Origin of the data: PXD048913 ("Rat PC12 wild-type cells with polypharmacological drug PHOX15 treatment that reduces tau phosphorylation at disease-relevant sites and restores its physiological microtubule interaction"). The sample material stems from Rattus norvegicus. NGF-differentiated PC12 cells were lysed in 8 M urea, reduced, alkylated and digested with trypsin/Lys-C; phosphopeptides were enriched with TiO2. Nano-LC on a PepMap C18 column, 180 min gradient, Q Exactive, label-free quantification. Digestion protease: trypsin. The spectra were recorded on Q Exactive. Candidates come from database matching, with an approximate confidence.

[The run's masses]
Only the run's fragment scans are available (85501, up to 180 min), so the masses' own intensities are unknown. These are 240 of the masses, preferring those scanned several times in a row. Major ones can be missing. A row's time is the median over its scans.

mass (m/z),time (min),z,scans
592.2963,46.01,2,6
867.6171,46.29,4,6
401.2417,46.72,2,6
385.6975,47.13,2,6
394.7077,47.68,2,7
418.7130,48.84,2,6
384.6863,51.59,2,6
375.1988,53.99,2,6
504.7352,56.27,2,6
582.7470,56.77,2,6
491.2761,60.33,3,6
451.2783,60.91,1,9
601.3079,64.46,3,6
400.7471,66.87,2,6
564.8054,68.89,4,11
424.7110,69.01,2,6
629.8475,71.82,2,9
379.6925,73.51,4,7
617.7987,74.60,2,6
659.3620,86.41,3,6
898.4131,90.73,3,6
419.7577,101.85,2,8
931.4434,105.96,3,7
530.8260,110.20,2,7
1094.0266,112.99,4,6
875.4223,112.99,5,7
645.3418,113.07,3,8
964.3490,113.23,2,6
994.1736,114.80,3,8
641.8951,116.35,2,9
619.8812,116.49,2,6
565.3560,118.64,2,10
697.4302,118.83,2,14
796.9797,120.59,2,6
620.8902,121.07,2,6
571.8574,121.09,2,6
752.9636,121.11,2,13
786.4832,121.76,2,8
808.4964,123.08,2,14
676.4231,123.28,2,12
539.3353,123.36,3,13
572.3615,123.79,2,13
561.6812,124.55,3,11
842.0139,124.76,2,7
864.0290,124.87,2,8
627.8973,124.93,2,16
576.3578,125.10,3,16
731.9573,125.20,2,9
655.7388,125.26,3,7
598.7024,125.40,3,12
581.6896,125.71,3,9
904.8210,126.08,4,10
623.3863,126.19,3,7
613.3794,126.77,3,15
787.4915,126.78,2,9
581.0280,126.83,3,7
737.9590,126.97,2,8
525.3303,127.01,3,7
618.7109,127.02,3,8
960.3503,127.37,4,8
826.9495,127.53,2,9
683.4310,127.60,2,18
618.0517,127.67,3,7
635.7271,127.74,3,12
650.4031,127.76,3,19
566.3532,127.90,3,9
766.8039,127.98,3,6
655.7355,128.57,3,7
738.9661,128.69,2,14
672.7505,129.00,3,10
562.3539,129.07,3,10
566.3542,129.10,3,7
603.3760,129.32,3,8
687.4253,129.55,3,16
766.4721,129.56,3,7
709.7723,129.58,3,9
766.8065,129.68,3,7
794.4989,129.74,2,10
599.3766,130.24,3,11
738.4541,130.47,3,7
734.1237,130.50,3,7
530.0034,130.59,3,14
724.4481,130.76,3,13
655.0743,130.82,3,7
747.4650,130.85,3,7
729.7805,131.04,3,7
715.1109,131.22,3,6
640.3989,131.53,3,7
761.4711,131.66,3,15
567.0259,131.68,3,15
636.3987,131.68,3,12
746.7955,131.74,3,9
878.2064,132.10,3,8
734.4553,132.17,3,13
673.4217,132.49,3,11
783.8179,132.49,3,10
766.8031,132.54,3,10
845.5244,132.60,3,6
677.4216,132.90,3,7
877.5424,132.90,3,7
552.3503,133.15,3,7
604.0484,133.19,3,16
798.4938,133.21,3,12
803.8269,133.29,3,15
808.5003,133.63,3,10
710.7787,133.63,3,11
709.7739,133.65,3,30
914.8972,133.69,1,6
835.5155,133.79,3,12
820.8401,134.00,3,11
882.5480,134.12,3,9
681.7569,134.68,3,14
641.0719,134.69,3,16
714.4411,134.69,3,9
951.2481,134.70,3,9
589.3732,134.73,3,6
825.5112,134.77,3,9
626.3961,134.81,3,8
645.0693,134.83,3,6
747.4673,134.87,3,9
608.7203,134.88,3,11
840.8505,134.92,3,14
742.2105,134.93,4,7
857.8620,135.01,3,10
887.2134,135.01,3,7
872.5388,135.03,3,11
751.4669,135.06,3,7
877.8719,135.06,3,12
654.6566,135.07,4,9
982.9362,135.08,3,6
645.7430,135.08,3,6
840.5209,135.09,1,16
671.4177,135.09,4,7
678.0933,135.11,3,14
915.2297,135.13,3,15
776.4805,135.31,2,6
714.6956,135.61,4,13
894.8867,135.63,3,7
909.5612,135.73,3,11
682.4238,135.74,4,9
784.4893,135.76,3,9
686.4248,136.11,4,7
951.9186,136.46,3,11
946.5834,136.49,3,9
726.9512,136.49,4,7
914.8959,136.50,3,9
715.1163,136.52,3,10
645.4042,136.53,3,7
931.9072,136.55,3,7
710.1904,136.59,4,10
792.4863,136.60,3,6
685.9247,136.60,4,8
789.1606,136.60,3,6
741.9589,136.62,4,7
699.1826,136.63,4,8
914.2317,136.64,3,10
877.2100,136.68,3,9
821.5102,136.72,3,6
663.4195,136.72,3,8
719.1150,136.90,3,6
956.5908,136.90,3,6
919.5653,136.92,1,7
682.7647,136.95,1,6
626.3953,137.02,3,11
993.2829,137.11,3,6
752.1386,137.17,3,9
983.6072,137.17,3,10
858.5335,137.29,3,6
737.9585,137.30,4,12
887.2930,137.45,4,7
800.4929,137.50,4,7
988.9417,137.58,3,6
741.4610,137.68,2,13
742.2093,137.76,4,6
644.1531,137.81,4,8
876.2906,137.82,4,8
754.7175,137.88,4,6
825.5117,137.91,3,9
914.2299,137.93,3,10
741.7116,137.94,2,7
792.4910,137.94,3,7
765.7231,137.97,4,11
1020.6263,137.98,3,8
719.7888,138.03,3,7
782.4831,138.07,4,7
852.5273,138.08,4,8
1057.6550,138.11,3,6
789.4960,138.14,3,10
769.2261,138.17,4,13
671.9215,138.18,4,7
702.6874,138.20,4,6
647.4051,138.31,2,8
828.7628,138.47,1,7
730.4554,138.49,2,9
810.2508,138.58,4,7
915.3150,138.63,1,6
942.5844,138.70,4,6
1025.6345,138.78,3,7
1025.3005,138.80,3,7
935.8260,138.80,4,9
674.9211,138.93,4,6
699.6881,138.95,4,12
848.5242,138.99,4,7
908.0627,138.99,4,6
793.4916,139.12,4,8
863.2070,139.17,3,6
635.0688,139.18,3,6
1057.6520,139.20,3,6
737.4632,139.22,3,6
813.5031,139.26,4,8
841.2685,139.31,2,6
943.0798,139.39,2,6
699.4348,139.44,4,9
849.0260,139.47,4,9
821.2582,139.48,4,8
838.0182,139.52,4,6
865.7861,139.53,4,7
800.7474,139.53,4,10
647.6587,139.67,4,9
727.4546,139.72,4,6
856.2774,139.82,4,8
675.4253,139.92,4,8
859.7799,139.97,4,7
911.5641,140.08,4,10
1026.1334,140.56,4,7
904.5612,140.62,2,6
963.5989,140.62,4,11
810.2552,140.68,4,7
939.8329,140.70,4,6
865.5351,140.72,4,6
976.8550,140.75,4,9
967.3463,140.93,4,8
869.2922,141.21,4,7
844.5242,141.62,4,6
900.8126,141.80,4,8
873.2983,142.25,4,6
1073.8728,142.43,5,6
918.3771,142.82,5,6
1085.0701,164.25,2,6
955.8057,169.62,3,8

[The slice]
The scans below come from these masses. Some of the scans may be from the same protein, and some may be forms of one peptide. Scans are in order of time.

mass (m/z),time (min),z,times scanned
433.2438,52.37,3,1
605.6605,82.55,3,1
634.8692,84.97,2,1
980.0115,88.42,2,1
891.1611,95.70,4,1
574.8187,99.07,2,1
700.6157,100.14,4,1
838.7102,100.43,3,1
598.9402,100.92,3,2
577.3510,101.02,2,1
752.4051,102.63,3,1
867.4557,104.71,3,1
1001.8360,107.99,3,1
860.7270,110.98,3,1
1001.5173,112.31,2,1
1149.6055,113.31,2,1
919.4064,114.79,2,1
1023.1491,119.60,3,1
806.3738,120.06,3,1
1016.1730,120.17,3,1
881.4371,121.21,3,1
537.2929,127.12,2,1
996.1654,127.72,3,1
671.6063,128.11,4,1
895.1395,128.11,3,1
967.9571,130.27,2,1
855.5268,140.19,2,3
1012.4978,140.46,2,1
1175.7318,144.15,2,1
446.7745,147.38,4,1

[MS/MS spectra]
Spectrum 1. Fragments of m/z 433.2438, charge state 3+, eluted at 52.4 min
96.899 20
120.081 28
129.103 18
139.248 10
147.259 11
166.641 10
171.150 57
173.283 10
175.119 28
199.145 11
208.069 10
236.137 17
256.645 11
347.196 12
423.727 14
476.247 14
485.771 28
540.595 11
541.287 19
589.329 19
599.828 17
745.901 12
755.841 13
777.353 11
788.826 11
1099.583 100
Peptide: VVEGTPLVDGRR
Match probability: 0.90
Protein: Delta(14)-sterol reductase LBR (Lbr, O08984)
Explained peaks: 171.150 (a2) | 175.119 (y1) | 199.145 (b2) | 485.771 (y9^2) | 541.287 (y10-H2O^2) | 599.828 (y11^2) | 1099.583 (y10)

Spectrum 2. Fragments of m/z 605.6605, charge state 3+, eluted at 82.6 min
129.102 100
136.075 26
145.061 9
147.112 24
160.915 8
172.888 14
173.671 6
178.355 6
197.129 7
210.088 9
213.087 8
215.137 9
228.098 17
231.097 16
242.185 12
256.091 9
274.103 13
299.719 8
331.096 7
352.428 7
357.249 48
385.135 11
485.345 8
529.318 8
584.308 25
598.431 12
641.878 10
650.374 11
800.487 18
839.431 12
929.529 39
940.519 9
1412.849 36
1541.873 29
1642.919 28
Peptide: DGTELELKESDIKPLK
Match probability: 0.99
Protein: Delta(14)-sterol reductase LBR (Lbr, O08984)
Explained peaks: 129.102 (y1-H2O) | 145.061 (a2) | 147.112 (y1) | 213.087 (internal-TE-H2O) | 231.097 (internal-TE) | 242.185 (y2-H2O) | 256.091 (b3-H2O) | 274.103 (b3) | 299.719 (y5^2) | 357.249 (y3) | 385.135 (b4-H2O) | 485.345 (y4) | 529.318 (y9^2) | 598.431 (y5) | 641.878 (y11-NH3^2) | 650.374 (y11^2) | 800.487 (y7) | 929.529 (y8) | 1412.849 (y12) | 1541.873 (y13) | 1642.919 (y14)

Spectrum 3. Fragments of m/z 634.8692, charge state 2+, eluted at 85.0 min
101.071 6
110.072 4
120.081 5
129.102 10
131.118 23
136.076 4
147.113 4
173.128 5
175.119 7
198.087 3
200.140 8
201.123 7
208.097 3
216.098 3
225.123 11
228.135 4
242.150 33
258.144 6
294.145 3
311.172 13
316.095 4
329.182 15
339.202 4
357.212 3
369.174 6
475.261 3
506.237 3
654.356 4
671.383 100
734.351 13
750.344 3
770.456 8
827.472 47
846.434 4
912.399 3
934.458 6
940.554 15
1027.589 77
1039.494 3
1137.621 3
Peptide: LQSLGVPVAAASR
Match probability: 0.99
Protein: Magnesium-dependent phosphatase 1 (Mdp1, D4A4U3)
Explained peaks: 101.071 (imm. Q) | 173.128 (internal-SL-CO) | 175.119 (y1) | 198.087 (internal-QS-H2O) | 201.123 (internal-SL) | 216.098 (internal-QS) | 225.123 (b2-NH3) | 242.150 (b2) | 258.144 (internal-SLG) | 311.172 (b3-H2O) | 329.182 (b3) | 339.202 (internal-PVAA) | 357.212 (internal-SLGV) | 475.261 (y5) | 654.356 (y7-NH3) | 671.383 (y7) | 770.456 (y8) | 827.472 (y9) | 940.554 (y10) | 1027.589 (y11)

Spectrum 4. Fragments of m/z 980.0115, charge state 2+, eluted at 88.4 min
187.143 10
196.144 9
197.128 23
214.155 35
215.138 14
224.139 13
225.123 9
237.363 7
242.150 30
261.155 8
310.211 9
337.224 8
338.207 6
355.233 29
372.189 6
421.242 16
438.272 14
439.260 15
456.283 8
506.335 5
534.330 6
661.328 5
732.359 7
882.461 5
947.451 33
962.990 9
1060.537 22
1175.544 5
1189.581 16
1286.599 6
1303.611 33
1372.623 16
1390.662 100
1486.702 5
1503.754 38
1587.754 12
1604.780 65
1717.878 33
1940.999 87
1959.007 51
Peptide: QLLTLSNELSQARDENK
Match probability: 0.99
Protein: Ezrin (Ezr, P31977)
Explained peaks: 187.143 (internal-LT-CO) | 197.128 (internal-LT-H2O) | 214.155 (a2) | 215.138 (internal-LT) | 224.139 (b2-H2O) | 225.123 (b2-NH3) | 242.150 (b2) | 261.155 (y2) | 337.224 (b3-H2O) | 338.207 (b3-NH3) | 355.233 (b3) | 372.189 (y3-H2O) | 438.272 (b4-H2O) | 439.260 (b4-NH3) | 456.283 (b4) | 661.328 (y5) | 732.359 (y6) | 882.461 (b8-NH3) | 947.451 (y8) | 1060.537 (y9) | 1189.581 (y10) | 1286.599 (y11-NH3) | 1303.611 (y11) | 1372.623 (y12-H2O) | 1390.662 (y12) | 1486.702 (y13-NH3) | 1503.754 (y13) | 1587.754 (y14-NH3) | 1604.780 (y14) | 1717.878 (y15) | 1959.007 (p)

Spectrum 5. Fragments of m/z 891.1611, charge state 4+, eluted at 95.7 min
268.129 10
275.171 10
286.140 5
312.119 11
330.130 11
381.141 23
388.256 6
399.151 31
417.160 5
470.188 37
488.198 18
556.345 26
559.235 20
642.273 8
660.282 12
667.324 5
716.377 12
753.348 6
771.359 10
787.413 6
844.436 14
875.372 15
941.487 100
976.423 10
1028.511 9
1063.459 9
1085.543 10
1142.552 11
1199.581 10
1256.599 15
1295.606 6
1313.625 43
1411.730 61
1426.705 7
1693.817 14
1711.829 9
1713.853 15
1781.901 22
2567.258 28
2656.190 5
Peptide: [+42.0106]-AESSAATQSPSVSSSSSGAEPSTLGGGGGSPGAC[+57.0215]PALGAK
Match probability: 0.99
Protein: Isoform 2 of Reticulon-3 (Rtn3, Q6RJR6-2) (or a close relative)
Explained peaks: 268.129 (internal-PST-H2O) | 275.171 (y3) | 286.140 (internal-PST) | 312.119 (b3-H2O) | 330.130 (b3) | 388.256 (y4) | 399.151 (b4-H2O) | 417.160 (b4) | 470.188 (b5-H2O) | 488.198 (b5) | 556.345 (y6) | 559.235 (b6) | 642.273 (b7-H2O) | 660.282 (b7) | 716.377 (y7) | 787.413 (y8) | 844.436 (y9) | 875.372 (b9) | 941.487 (y10) | 1028.511 (y11) | 1085.543 (y12) | 1142.552 (y13) | 1199.581 (y14) | 1256.599 (y15) | 1295.606 (y30^2) | 1313.625 (y16) | 1426.705 (y17) | 1693.817 (y20-H2O) | 1711.829 (y20)

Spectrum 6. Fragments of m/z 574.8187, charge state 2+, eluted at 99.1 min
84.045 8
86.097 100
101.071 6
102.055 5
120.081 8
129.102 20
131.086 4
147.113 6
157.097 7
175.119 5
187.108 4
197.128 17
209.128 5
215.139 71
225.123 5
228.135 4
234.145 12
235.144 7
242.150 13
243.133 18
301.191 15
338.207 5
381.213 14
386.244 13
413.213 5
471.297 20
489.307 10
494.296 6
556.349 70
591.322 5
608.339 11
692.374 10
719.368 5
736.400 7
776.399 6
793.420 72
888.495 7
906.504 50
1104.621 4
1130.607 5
Peptide: EILGQNLFSK
Match probability: 0.99
Protein: Protein HTATIP2 (Htatip2, B0BNF8)
Explained peaks: 84.045 (imm. E-H2O) | 86.097 (imm. L/I) | 101.071 (imm. Q) | 102.055 (a1) | 120.081 (imm. F) | 129.102 (y1-H2O) | 147.113 (y1) | 215.139 (a2) | 225.123 (b2-H2O) | 228.135 (internal-NL) | 234.145 (y2) | 243.133 (b2) | 338.207 (b3-H2O) | 381.213 (y3) | 413.213 (internal-LGQN) | 494.296 (y4) | 608.339 (y5) | 719.368 (y6-NH3) | 736.400 (y6) | 776.399 (y7-NH3) | 793.420 (y7) | 888.495 (y8-H2O) | 906.504 (y8)

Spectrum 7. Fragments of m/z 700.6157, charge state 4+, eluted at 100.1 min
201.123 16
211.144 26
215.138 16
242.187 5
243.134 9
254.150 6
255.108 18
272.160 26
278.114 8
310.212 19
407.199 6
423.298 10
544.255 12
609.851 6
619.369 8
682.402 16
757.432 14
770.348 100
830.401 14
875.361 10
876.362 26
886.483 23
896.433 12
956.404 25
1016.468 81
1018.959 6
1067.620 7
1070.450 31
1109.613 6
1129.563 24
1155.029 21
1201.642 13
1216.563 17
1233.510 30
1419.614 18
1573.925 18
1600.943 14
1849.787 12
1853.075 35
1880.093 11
Peptide: LTPLVLKPFANSVSVYNGEPEHMEK
Match probability: 0.90
Protein: Delta(14)-sterol reductase LBR (Lbr, O08984)
Explained peaks: 215.138 (b2) | 310.212 (internal-PLV) | 407.199 (y3) | 423.298 (internal-PLVL) | 544.255 (y4) | 682.402 (b13-NH3^2) | 770.348 (y6) | 956.404 (y8) | 1070.450 (y9) | 1129.563 (y20-H2O^2) | 1233.510 (y10) | 1419.614 (y12)

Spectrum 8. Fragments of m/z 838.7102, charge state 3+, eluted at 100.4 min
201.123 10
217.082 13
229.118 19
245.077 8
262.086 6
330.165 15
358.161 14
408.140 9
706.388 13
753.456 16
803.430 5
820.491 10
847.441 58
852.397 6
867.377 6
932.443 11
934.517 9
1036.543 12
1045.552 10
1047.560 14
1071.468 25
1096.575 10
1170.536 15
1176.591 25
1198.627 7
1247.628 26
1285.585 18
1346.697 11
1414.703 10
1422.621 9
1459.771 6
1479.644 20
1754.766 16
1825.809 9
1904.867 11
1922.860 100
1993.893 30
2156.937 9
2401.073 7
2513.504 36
Peptide: LDEYAPAFQGHDVGFC[+57.0215]C[+57.0215]LGTTR
Match probability: 0.99
Protein: Protein HTATIP2 (Htatip2, B0BNF8)
Explained peaks: 201.123 (a2) | 229.118 (b2) | 245.077 (internal-DE) | 330.165 (a3) | 358.161 (b3) | 408.140 (internal-DEY) | 867.377 (y7) | 1071.468 (y9) | 1170.536 (y10) | 1422.621 (y12) | 1479.644 (y13) | 1754.766 (y15) | 1825.809 (y16) | 1922.860 (y17) | 1993.893 (y18)
Likely interfering peptide: SELVAMLEEEELRK/2 at m/z 838.43, with 217.082 (b2) | 1045.552 (y8) | 1176.591 (y9) | 1247.628 (y10) | 1346.697 (y11) | 1459.771 (y12)

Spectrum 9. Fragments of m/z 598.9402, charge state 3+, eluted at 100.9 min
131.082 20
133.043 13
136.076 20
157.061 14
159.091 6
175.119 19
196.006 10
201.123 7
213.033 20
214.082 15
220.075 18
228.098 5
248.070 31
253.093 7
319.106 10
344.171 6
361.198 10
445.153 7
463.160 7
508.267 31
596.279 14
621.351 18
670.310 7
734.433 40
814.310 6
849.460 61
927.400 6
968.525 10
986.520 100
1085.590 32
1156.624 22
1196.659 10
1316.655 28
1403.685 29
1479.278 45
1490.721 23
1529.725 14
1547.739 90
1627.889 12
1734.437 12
Peptide: SC[+57.0215]GSSC[+57.0215]AVHDLIFWR
Match probability: 0.99
Protein: Isoform 2 of Reticulon-3 (Rtn3, Q6RJR6-2) (or a close relative)
Explained peaks: 133.043 (imm. C(cam)) | 159.091 (imm. W) | 175.119 (y1) | 220.075 (a2) | 248.070 (b2) | 253.093 (internal-HD) | 319.106 (internal-SC[+57.0215]A) | 344.171 (y2-NH3) | 361.198 (y2) | 508.267 (y3) | 621.351 (y4) | 734.433 (y5) | 849.460 (y6) | 986.520 (y7) | 1085.590 (y8) | 1156.624 (y9) | 1316.655 (y10) | 1403.685 (y11) | 1490.721 (y12) | 1529.725 (y13-H2O) | 1547.739 (y13)

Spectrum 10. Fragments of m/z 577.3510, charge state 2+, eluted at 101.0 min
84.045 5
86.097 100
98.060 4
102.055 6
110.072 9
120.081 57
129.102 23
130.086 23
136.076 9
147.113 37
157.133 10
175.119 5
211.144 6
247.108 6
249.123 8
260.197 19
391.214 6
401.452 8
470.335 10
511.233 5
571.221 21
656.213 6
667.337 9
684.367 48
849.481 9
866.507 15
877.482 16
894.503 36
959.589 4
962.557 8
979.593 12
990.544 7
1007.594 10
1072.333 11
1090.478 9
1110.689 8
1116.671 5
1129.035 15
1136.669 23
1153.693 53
Peptide: [+43.0058]-RLEEIPLIK
Match probability: 0.45
Other candidates: another sequence or form (0.55)
Protein: Eukaryotic translation initiation factor 3 subunit A (Eif3a, Q1JU68), if the peptide is right
Explained peaks: 84.045 (imm. E-H2O) | 86.097 (imm. L/I) | 102.055 (imm. E) | 129.102 (y1-H2O) | 130.086 (y1-NH3) | 147.113 (y1) | 211.144 (internal-IP) | 260.197 (y2) | 391.214 (b6^2) | 470.335 (y4) | 667.337 (b5-NH3) | 684.367 (b5) | 866.507 (a7) | 877.482 (b7-NH3) | 894.503 (b7) | 979.593 (a8) | 1007.594 (b8) | 1153.693 (p)

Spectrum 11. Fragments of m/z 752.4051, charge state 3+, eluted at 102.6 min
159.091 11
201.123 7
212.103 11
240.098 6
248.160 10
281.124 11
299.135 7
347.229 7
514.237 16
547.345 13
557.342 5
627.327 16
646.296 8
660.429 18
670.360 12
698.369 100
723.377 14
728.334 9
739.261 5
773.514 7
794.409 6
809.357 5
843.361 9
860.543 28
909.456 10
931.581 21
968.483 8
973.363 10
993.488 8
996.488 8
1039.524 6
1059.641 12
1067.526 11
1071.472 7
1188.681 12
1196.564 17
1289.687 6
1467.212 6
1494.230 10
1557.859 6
Peptide: RNQDLAPNSAEQASILSLVTK
Match probability: 0.99
Protein: Interleukin enhancer-binding factor 2 (Ilf2, A0A0G2K368)
Explained peaks: 201.123 (internal-SI) | 212.103 (internal-PN) | 248.160 (y2) | 281.124 (internal-PNS-H2O) | 299.135 (internal-PNS) | 347.229 (y3) | 514.237 (b4) | 547.345 (y5) | 627.327 (b5) | 660.429 (y6) | 773.514 (y7) | 860.543 (y8) | 909.456 (b8) | 931.581 (y9) | 996.488 (b9) | 1039.524 (a10) | 1059.641 (y10) | 1067.526 (b10) | 1188.681 (y11) | 1196.564 (b11) | 1557.859 (y15)

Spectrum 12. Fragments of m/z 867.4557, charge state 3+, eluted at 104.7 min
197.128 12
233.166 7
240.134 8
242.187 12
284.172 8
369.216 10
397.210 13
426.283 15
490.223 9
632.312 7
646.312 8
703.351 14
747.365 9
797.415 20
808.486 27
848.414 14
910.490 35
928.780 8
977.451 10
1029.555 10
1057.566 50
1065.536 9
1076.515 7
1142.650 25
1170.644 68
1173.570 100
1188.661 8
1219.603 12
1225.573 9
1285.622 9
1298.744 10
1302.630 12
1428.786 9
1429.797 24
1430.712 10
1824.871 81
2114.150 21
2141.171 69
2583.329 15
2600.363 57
Peptide: [+43.0058]-ILRPGGC[+57.0215]LFLKEPVETTGVNNDK
Match probability: 0.85
Other candidates: another sequence or form (0.15)
Protein: Anamorsin (Ciapin1, Q5XID1)
Explained peaks: 197.128 (internal-PV) | 242.187 (a2) | 426.283 (b3) | 490.223 (y4) | 646.312 (y6) | 747.365 (y7) | 797.415 (b7) | 848.414 (y8) | 910.490 (b8) | 977.451 (y9) | 1057.566 (b9) | 1076.515 (y10) | 1142.650 (a10) | 1170.644 (b10) | 1173.570 (y11) | 1298.744 (b11) | 1302.630 (y12) | 1430.712 (y13) | 2600.363 (p)

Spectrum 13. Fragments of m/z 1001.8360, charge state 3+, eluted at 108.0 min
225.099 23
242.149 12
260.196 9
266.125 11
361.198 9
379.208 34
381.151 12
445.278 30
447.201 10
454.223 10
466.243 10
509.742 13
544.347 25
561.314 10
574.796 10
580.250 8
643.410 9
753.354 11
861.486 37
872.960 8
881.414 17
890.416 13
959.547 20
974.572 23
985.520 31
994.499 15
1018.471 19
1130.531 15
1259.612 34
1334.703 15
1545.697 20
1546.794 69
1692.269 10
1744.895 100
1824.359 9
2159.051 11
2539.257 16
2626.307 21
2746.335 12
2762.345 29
Peptide: IQHSITAQDHQPTPDSC[+57.0215]IISMVVGQLK
Match probability: 0.99
Protein: Nuclear transport factor 2 (Nutf2, P61972)
Explained peaks: 225.099 (internal-HS) | 242.149 (b2) | 260.196 (y2) | 266.125 (internal-QH) | 361.198 (b3-H2O) | 379.208 (b3) | 381.151 (internal-QDH) | 445.278 (y4) | 466.243 (b4) | 544.347 (y5) | 561.314 (b5-H2O) | 643.410 (y6) | 861.486 (y8) | 872.960 (y16^2) | 974.572 (y9) | 994.499 (b9) | 1259.612 (b11) | 1334.703 (y12) | 1546.794 (y14) | 1744.895 (y16) | 2762.345 (y25)

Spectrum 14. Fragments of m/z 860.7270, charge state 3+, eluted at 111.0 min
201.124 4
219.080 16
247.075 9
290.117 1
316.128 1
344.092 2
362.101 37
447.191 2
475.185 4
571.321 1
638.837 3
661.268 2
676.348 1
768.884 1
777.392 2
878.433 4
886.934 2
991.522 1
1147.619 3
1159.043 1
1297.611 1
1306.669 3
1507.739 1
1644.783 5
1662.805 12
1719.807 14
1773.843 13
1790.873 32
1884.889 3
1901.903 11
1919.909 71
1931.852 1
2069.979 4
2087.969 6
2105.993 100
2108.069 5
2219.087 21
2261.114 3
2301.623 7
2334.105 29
Peptide: DMDLWEQQEEERITTMQLER
Match probability: 0.99
Protein: Eukaryotic translation initiation factor 3 subunit A (Eif3a, Q1JU68)
Explained peaks: 219.080 (a2) | 247.075 (b2) | 316.128 (internal-WE) | 344.092 (b3-H2O) | 362.101 (b3) | 447.191 (a4) | 475.185 (b4) | 638.837 (y10^2) | 661.268 (b5) | 676.348 (y5) | 777.392 (y6) | 878.433 (y7) | 886.934 (y14-H2O^2) | 991.522 (y8) | 1147.619 (y9) | 1159.043 (y18-NH3^2) | 1644.783 (y13-H2O) | 1662.805 (y13) | 1773.843 (y14-NH3) | 1790.873 (y14) | 1901.903 (y15-H2O) | 1919.909 (y15) | 2087.969 (y16-H2O) | 2105.993 (y16) | 2219.087 (y17) | 2334.105 (y18)

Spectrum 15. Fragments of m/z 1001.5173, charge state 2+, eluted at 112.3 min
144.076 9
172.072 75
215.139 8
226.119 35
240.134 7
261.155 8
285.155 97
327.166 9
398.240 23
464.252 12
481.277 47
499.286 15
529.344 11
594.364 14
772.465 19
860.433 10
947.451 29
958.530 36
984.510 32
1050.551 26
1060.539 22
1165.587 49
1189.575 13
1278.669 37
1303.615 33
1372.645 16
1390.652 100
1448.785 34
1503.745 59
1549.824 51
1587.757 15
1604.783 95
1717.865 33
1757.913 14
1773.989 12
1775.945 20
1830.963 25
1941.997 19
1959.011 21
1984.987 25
Relative to scan 4, the neutral mass is about 43.01 Da heavier. Recurring here: scan 4's y8, y9, y10, y11, y12, y13, y14 and y15. Moved by the same mass: that scan's b2 to 285.155, b3 to 398.240, b4 to 499.286.
Peptide: [+43.0058]-QLLTLSNELSQARDENK
Match probability: 0.90
Protein: Ezrin (Ezr, P31977)
Explained peaks: 144.076 (a1) | 172.072 (b1) | 215.139 (internal-LT) | 261.155 (y2) | 285.155 (b2) | 398.240 (b3) | 481.277 (b4-H2O) | 499.286 (b4) | 594.364 (b5-H2O) | 947.451 (y8) | 1060.539 (y9) | 1189.575 (y10) | 1303.615 (y11) | 1372.645 (y12-H2O) | 1390.652 (y12) | 1503.745 (y13) | 1587.757 (y14-NH3) | 1604.783 (y14) | 1717.865 (y15) | 1830.963 (y16)

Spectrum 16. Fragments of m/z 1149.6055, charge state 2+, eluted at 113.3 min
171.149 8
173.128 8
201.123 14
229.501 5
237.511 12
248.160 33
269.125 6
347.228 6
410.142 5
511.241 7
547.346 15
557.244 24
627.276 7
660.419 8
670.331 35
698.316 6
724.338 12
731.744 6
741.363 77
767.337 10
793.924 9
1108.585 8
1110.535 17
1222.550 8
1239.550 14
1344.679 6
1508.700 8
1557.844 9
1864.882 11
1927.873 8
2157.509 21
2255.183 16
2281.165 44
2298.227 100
Peptide: [+43.0058]-RNQDLAPNSAEQASILSLVTK
Match probability: 0.35
Other candidates: another sequence or form (0.65)
Protein: Interleukin enhancer-binding factor 2 (Ilf2, A0A0G2K368), if the peptide is right
Explained peaks: 173.128 (internal-SI-CO) | 201.123 (internal-SI) | 248.160 (y2) | 347.228 (y3) | 547.346 (y5) | 557.244 (b4) | 627.276 (internal-PNSAEQ) | 660.419 (y6) | 670.331 (b5) | 724.338 (b6-NH3) | 741.363 (b6) | 1110.535 (b10) | 1222.550 (b11-NH3) | 1239.550 (b11) | 1508.700 (b14-NH3) | 1557.844 (y15)

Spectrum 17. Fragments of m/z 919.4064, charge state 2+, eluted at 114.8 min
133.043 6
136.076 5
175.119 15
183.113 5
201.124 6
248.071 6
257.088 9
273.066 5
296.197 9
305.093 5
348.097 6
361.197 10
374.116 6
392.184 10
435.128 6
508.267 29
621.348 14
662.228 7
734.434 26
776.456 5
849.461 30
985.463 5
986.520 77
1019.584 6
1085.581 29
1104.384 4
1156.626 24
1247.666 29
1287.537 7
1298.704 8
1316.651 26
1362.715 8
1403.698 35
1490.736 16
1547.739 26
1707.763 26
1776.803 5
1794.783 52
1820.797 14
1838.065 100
Compared with scan 9, the neutral mass is about 43.00 Da heavier. Shared peaks include scan 9's y5, y6, y7, y8, y9, y10, y11 and y13.
Peptide: [+43.0058]-SC[+57.0215]GSSC[+57.0215]AVHDLIFWR
Match probability: 0.90
Protein: Isoform 2 of Reticulon-3 (Rtn3, Q6RJR6-2) (or a close relative)
Explained peaks: 133.043 (imm. C(cam)) | 175.119 (y1) | 248.071 (internal-SC[+57.0215]) | 273.066 (b2-H2O) | 305.093 (internal-C[+57.0215]GS) | 348.097 (b3) | 361.197 (y2) | 435.128 (b4) | 508.267 (y3) | 621.348 (y4) | 734.434 (y5) | 849.461 (y6) | 986.520 (y7) | 1085.581 (y8) | 1104.384 (b10) | 1156.626 (y9) | 1316.651 (y10) | 1403.698 (y11) | 1547.739 (y13) | 1707.763 (y14)

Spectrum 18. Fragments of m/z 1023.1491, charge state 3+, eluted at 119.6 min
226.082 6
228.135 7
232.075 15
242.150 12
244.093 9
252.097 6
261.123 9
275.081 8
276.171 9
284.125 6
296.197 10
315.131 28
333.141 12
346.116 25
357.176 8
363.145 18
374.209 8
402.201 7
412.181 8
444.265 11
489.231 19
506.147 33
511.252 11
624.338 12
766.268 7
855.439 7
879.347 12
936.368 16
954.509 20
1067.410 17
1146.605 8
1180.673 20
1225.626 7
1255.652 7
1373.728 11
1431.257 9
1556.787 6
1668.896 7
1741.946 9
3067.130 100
Peptide: C[+57.0215]ANC[+57.0215]PYLGMPAFKPGEQVLLSSSNLQDA
Match probability: 0.90
Protein: Anamorsin (Ciapin1, Q5XID1)
Explained peaks: 232.075 (b2) | 284.125 (internal-PGE) | 315.131 (y3-H2O) | 333.141 (y3) | 346.116 (b3) | 357.176 (internal-EQV) | 374.209 (internal-PYL) | 402.201 (internal-SSNL) | 412.181 (internal-PGEQ) | 506.147 (b4) | 511.252 (internal-PGEQV) | 624.338 (internal-PGEQVL) | 766.268 (b6) | 879.347 (b7) | 936.368 (b8) | 1067.410 (b9) | 1146.605 (y11)

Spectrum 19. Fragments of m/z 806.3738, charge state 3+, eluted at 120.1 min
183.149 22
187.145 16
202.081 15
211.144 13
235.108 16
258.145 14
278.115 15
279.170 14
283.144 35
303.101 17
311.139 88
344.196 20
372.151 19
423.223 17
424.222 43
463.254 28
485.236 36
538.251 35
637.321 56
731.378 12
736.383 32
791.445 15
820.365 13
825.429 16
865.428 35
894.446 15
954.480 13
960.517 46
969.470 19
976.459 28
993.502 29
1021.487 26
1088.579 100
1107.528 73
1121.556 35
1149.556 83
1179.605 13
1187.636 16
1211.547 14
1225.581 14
Peptide: LTFEEEAYNNVNQEVVDFEK
Match probability: 0.90
Protein: Protein HTATIP2 (Htatip2, B0BNF8)
Explained peaks: 187.145 (a2) | 258.145 (y2-H2O) | 344.196 (b3-H2O) | 372.151 (internal-NQE) | 423.223 (y3) | 538.251 (y4) | 637.321 (y5) | 736.383 (y6) | 820.365 (b7) | 865.428 (y7) | 976.459 (y8-NH3) | 993.502 (y8) | 1107.528 (y9)

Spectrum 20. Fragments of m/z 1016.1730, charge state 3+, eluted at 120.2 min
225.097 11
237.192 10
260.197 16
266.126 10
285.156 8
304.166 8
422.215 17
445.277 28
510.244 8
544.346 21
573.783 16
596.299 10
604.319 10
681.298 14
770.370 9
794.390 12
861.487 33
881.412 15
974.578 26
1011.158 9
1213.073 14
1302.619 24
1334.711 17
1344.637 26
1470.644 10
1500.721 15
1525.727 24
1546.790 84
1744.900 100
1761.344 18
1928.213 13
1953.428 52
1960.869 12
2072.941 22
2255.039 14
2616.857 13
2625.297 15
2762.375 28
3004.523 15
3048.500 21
Peptide: [+43.0058]-IQHSITAQDHQPTPDSC[+57.0215]IISMVVGQLK
Match probability: 0.35
Other candidates: another sequence or form (0.65)
Protein: Nuclear transport factor 2 (Nutf2, P61972), if the peptide is right
Explained peaks: 225.097 (internal-HS) | 260.197 (y2) | 266.126 (internal-QH) | 285.156 (b2) | 422.215 (b3) | 445.277 (y4) | 510.244 (b9-H2O^2) | 544.346 (y5) | 604.319 (b5-H2O) | 861.487 (y8) | 974.578 (y9) | 1302.619 (b11) | 1334.711 (y12) | 1500.721 (b13) | 1546.790 (y14) | 1744.900 (y16) | 2072.941 (b18) | 2255.039 (b20-H2O) | 2625.297 (y24) | 2762.375 (y25)

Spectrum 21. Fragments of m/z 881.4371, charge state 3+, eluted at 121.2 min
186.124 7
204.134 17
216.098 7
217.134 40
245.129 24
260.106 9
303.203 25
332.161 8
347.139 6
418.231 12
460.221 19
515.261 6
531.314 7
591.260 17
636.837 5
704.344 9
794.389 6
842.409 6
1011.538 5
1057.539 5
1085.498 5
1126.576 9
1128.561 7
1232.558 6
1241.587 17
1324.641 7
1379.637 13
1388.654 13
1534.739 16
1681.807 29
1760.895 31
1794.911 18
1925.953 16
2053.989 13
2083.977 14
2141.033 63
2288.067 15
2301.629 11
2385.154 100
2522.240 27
Peptide: TGVPFSQMIFFDDENRNIIDVGK
Match probability: 0.99
Protein: Magnesium-dependent phosphatase 1 (Mdp1, D4A4U3)
Explained peaks: 186.124 (y2-H2O) | 204.134 (y2) | 216.098 (internal-SQ) | 217.134 (internal-PF-CO) | 245.129 (internal-PF) | 260.106 (internal-QM) | 303.203 (y3) | 332.161 (internal-PFS) | 347.139 (internal-SQM) | 418.231 (y4) | 460.221 (internal-PFSQ) | 531.314 (y5) | 591.260 (internal-PFSQM) | 636.837 (y11^2) | 704.344 (internal-PFSQMI) | 1011.538 (y9-NH3) | 1534.739 (y13) | 1681.807 (y14) | 1794.911 (y15) | 1925.953 (y16) | 2053.989 (y17) | 2141.033 (y18) | 2288.067 (y19) | 2385.154 (y20)

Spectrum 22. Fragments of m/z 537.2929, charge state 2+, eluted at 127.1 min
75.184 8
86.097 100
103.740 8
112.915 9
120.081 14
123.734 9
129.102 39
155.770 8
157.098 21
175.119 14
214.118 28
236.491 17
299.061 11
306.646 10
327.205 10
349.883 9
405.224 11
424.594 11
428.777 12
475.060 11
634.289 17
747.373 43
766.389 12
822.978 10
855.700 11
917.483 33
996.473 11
Peptide: [+43.0058]-IGLINDMVR
Match probability: 0.85
Other candidates: another sequence or form (0.15)
Protein: Eukaryotic translation initiation factor 3 subunit A (Eif3a, Q1JU68)
Explained peaks: 86.097 (imm. L/I) | 129.102 (a1) | 157.098 (b1) | 175.119 (y1) | 214.118 (b2) | 327.205 (b3) | 405.224 (y3) | 634.289 (y5) | 747.373 (y6) | 917.483 (y8)

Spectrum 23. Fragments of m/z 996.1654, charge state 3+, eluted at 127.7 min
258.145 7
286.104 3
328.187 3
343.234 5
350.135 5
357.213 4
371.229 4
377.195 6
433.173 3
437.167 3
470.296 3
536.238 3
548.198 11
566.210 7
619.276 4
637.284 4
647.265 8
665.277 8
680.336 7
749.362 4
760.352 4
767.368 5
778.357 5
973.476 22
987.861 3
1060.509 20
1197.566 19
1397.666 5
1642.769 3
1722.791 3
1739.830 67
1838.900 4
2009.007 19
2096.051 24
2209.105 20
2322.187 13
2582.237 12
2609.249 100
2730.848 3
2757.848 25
Peptide: ESSFDVILSGIVPGSTSLHSPEALADMAR
Match probability: 0.90
Protein: Anamorsin (Ciapin1, Q5XID1)
Explained peaks: 258.145 (internal-LSG) | 286.104 (b3-H2O) | 328.187 (internal-DVI) | 350.135 (internal-SFD) | 357.213 (internal-SGIV) | 371.229 (internal-ILSG) | 377.195 (y3) | 433.173 (b4-H2O) | 437.167 (internal-SSFD) | 548.198 (b5-H2O) | 566.210 (b5) | 637.284 (a6) | 647.265 (b6-H2O) | 665.277 (b6) | 760.352 (b7-H2O) | 778.357 (b7) | 973.476 (y9) | 1060.509 (y10) | 1197.566 (y11) | 1397.666 (y13) | 1642.769 (y16) | 1722.791 (y17-NH3) | 1739.830 (y17) | 1838.900 (y18) | 2009.007 (y20) | 2096.051 (y21) | 2209.105 (y22) | 2322.187 (y23)

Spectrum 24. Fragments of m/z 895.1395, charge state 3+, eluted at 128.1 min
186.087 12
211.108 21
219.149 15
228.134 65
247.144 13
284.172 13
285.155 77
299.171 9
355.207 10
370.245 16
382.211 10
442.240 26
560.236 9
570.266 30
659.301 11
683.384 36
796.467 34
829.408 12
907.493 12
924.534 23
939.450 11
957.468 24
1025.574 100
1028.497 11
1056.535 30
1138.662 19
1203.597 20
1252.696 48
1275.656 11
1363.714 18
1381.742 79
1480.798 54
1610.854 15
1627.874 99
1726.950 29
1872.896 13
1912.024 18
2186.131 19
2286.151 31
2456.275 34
Peptide: VQGLTGSEGQVFVENITQLLQSAHK
Match probability: 0.99
Protein: Anamorsin (Ciapin1, Q5XID1)
Explained peaks: 186.087 (internal-QG) | 211.108 (b2-NH3) | 219.149 (internal-VF-CO) | 228.134 (b2) | 247.144 (internal-VF) | 284.172 (y2) | 285.155 (b3) | 299.171 (internal-QGL) | 355.207 (y3) | 442.240 (y4) | 683.384 (y6) | 796.467 (y7) | 829.408 (b9) | 907.493 (y8-NH3) | 924.534 (y8) | 939.450 (b10-H2O) | 957.468 (b10) | 1025.574 (y9) | 1056.535 (b11) | 1138.662 (y10) | 1203.597 (b12) | 1252.696 (y11) | 1363.714 (y12-H2O) | 1381.742 (y12) | 1480.798 (y13) | 1610.854 (y14-NH3) | 1627.874 (y14) | 1726.950 (y15) | 1912.024 (y17) | 2286.151 (y21) | 2456.275 (y23)

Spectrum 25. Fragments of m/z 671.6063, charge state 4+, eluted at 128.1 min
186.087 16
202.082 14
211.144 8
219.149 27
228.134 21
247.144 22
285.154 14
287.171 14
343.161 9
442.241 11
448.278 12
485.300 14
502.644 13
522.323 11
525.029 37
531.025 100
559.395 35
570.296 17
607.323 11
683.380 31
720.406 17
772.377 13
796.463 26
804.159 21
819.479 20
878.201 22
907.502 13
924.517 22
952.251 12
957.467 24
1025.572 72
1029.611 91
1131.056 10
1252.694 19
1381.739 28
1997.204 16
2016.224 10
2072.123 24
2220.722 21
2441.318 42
The same neutral mass as scan 24, at another charge and at about the same time. Shared peaks include that scan's b10, y4, y6, y7, y8, y9, y11 and y12.
Peptide: VQGLTGSEGQVFVENITQLLQSAHK
Match probability: 0.99
Protein: Anamorsin (Ciapin1, Q5XID1)
Explained peaks: 228.134 (b2) | 285.154 (b3) | 343.161 (internal-VEN) | 442.241 (y4) | 570.296 (y5) | 683.380 (y6) | 772.377 (b8) | 796.463 (y7) | 907.502 (y8-NH3) | 924.517 (y8) | 957.467 (b10) | 1025.572 (y9) | 1252.694 (y11) | 1381.739 (y12)
Likely interfering peptide: SGGLPLVLSMLTR/2 at m/z 672.39, with 202.082 (b3) | 607.323 (y5) | 720.406 (y6) | 1029.611 (y9)

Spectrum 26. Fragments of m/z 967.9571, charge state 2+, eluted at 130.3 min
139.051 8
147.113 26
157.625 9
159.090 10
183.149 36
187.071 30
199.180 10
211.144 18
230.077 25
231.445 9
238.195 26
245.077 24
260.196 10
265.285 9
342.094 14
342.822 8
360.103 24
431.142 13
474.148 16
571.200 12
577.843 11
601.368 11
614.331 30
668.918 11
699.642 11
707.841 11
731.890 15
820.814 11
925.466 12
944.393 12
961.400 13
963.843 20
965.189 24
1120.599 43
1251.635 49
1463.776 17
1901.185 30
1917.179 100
Peptide: [+43.0058]-ADEDPIMGFHQMFLLK
Match probability: 0.30
Other candidates: another sequence or form (0.70)
Protein: Nuclear transport factor 2 (Nutf2, P61972), if the peptide is right
Explained peaks: 147.113 (y1) | 230.077 (b2) | 260.196 (y2) | 342.094 (internal-DED-H2O) | 360.103 (internal-DED) | 474.148 (b4) | 571.200 (b5) | 1120.599 (y9) | 1251.635 (y10)

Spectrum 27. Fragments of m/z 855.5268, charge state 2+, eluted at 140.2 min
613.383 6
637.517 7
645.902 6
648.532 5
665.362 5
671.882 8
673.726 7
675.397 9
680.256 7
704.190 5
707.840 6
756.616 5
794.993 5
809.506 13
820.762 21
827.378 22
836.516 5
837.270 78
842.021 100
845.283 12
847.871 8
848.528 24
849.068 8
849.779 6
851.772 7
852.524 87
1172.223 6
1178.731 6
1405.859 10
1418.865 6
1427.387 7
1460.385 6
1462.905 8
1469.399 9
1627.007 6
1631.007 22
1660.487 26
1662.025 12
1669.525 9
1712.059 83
Peptide: unknown

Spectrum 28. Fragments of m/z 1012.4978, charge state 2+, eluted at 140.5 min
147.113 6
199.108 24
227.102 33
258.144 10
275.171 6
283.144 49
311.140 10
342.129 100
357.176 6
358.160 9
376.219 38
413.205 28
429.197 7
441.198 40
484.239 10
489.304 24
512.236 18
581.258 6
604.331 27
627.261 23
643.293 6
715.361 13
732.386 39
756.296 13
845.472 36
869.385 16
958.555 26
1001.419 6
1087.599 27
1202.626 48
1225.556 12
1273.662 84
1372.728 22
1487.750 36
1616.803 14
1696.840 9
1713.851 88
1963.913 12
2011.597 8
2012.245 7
Peptide: FYPEDVADELIQDITQK
Match probability: 0.99
Protein: Ezrin (Ezr, P31977)
Explained peaks: 147.113 (y1) | 199.108 (internal-PE-CO) | 227.102 (internal-PE) | 258.144 (y2-NH3) | 275.171 (y2) | 283.144 (a2) | 311.140 (b2) | 342.129 (internal-PED) | 357.176 (internal-IQD) | 358.160 (internal-DEL) | 376.219 (y3) | 429.197 (internal-ADEL) | 441.198 (internal-PEDV) | 489.304 (y4) | 512.236 (internal-PEDVA) | 604.331 (y5) | 627.261 (internal-PEDVAD) | 715.361 (y6-NH3) | 732.386 (y6) | 845.472 (y7) | 958.555 (y8) | 1087.599 (y9) | 1202.626 (y10) | 1273.662 (y11) | 1372.728 (y12) | 1487.750 (y13) | 1616.803 (y14) | 1696.840 (y15-NH3) | 1713.851 (y15)

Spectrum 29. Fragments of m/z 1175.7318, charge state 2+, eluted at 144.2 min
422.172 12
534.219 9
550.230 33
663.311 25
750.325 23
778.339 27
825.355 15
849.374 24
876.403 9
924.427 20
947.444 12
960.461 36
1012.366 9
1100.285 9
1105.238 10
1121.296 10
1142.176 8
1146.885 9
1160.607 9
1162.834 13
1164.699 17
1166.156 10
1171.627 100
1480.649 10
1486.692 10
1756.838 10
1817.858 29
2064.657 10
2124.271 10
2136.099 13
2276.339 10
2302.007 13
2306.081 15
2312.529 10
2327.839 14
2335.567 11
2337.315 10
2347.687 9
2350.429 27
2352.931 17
Peptide: none found

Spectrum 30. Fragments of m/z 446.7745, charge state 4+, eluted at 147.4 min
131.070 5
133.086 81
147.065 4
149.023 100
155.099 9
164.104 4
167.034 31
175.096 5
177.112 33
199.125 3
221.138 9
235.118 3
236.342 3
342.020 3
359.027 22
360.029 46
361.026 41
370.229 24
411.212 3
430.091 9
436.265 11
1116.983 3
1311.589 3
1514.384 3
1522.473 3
Peptide: unidentified

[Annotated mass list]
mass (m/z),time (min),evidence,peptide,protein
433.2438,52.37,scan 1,VVEGTPLVDGRR,Lbr
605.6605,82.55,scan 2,DGTELELKESDIKPLK,Lbr
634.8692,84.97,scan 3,LQSLGVPVAAASR,Mdp1
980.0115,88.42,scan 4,QLLTLSNELSQARDENK,Ezr
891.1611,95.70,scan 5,[+42.0106]-AESSAATQSPSVSSSSSGAEPSTLGGGGGSPGAC[+57.0215]PALGAK,Rtn3 (or a close relative)
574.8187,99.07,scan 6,EILGQNLFSK,Htatip2
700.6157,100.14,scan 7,LTPLVLKPFANSVSVYNGEPEHMEK,Lbr
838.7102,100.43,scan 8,LDEYAPAFQGHDVGFC[+57.0215]C[+57.0215]LGTTR,Htatip2
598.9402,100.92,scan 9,SC[+57.0215]GSSC[+57.0215]AVHDLIFWR,Rtn3 (or a close relative)
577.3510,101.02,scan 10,[+43.0058]-RLEEIPLIK (only a guess),"Eif3a, if the peptide is right"
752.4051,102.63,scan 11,RNQDLAPNSAEQASILSLVTK,Ilf2
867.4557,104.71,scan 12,[+43.0058]-ILRPGGC[+57.0215]LFLKEPVETTGVNNDK,Ciapin1
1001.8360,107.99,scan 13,IQHSITAQDHQPTPDSC[+57.0215]IISMVVGQLK,Nutf2
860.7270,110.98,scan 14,DMDLWEQQEEERITTMQLER,Eif3a
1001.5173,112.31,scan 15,[+43.0058]-QLLTLSNELSQARDENK,Ezr
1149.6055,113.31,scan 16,[+43.0058]-RNQDLAPNSAEQASILSLVTK (only a guess),"Ilf2, if the peptide is right"
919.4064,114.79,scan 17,[+43.0058]-SC[+57.0215]GSSC[+57.0215]AVHDLIFWR,Rtn3 (or a close relative)
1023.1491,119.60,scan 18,C[+57.0215]ANC[+57.0215]PYLGMPAFKPGEQVLLSSSNLQDA,Ciapin1
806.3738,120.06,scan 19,LTFEEEAYNNVNQEVVDFEK,Htatip2
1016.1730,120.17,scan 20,[+43.0058]-IQHSITAQDHQPTPDSC[+57.0215]IISMVVGQLK (only a guess),"Nutf2, if the peptide is right"
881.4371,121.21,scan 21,TGVPFSQMIFFDDENRNIIDVGK,Mdp1
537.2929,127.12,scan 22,[+43.0058]-IGLINDMVR,Eif3a
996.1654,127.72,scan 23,ESSFDVILSGIVPGSTSLHSPEALADMAR,Ciapin1
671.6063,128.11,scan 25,VQGLTGSEGQVFVENITQLLQSAHK,Ciapin1
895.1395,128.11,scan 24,VQGLTGSEGQVFVENITQLLQSAHK,Ciapin1
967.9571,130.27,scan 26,[+43.0058]-ADEDPIMGFHQMFLLK (only a guess),"Nutf2, if the peptide is right"
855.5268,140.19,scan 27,unknown,-
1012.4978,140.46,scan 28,FYPEDVADELIQDITQK,Ezr
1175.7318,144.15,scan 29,unknown,-
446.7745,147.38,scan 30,unknown,-

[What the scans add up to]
- Scans 1, 2 and 7: 3 peptides of Delta(14)-sterol reductase LBR (Lbr, O08984). These scans cover residues 43-58, 122-146 and 285-296 of its 620 residues.
- Scans 3 and 21: 2 peptides of Magnesium-dependent phosphatase 1 (Mdp1, D4A4U3). These scans cover residues 58-70 and 111-133 of its 236 residues.
- Scans 4, 15 and 28: 2 peptides of Ezrin (Ezr, P31977). These scans cover residues 84-100 and 530-546 of its 586 residues.
- Scans 5, 9 and 17: 2 peptides of Isoform 2 of Reticulon-3 (Rtn3, Q6RJR6-2). These scans cover residues 2-56 of its 237 residues. Each could also come from a close relative.
- Scans 6, 8 and 19: 3 peptides of Protein HTATIP2 (Htatip2, B0BNF8). These scans cover residues 37-46 and 55-96 of its 242 residues.
- Scans 12, 18, 23, 24 and 25: 4 peptides of Anamorsin (Ciapin1, Q5XID1). These scans cover residues 32-108 and 282-309 of its 309 residues.
- Scans 14 and 22: 2 peptides of Eukaryotic translation initiation factor 3 subunit A (Eif3a, Q1JU68). These scans cover residues 368-376 and 721-740 of its 1354 residues. Scan 10 may belong here too.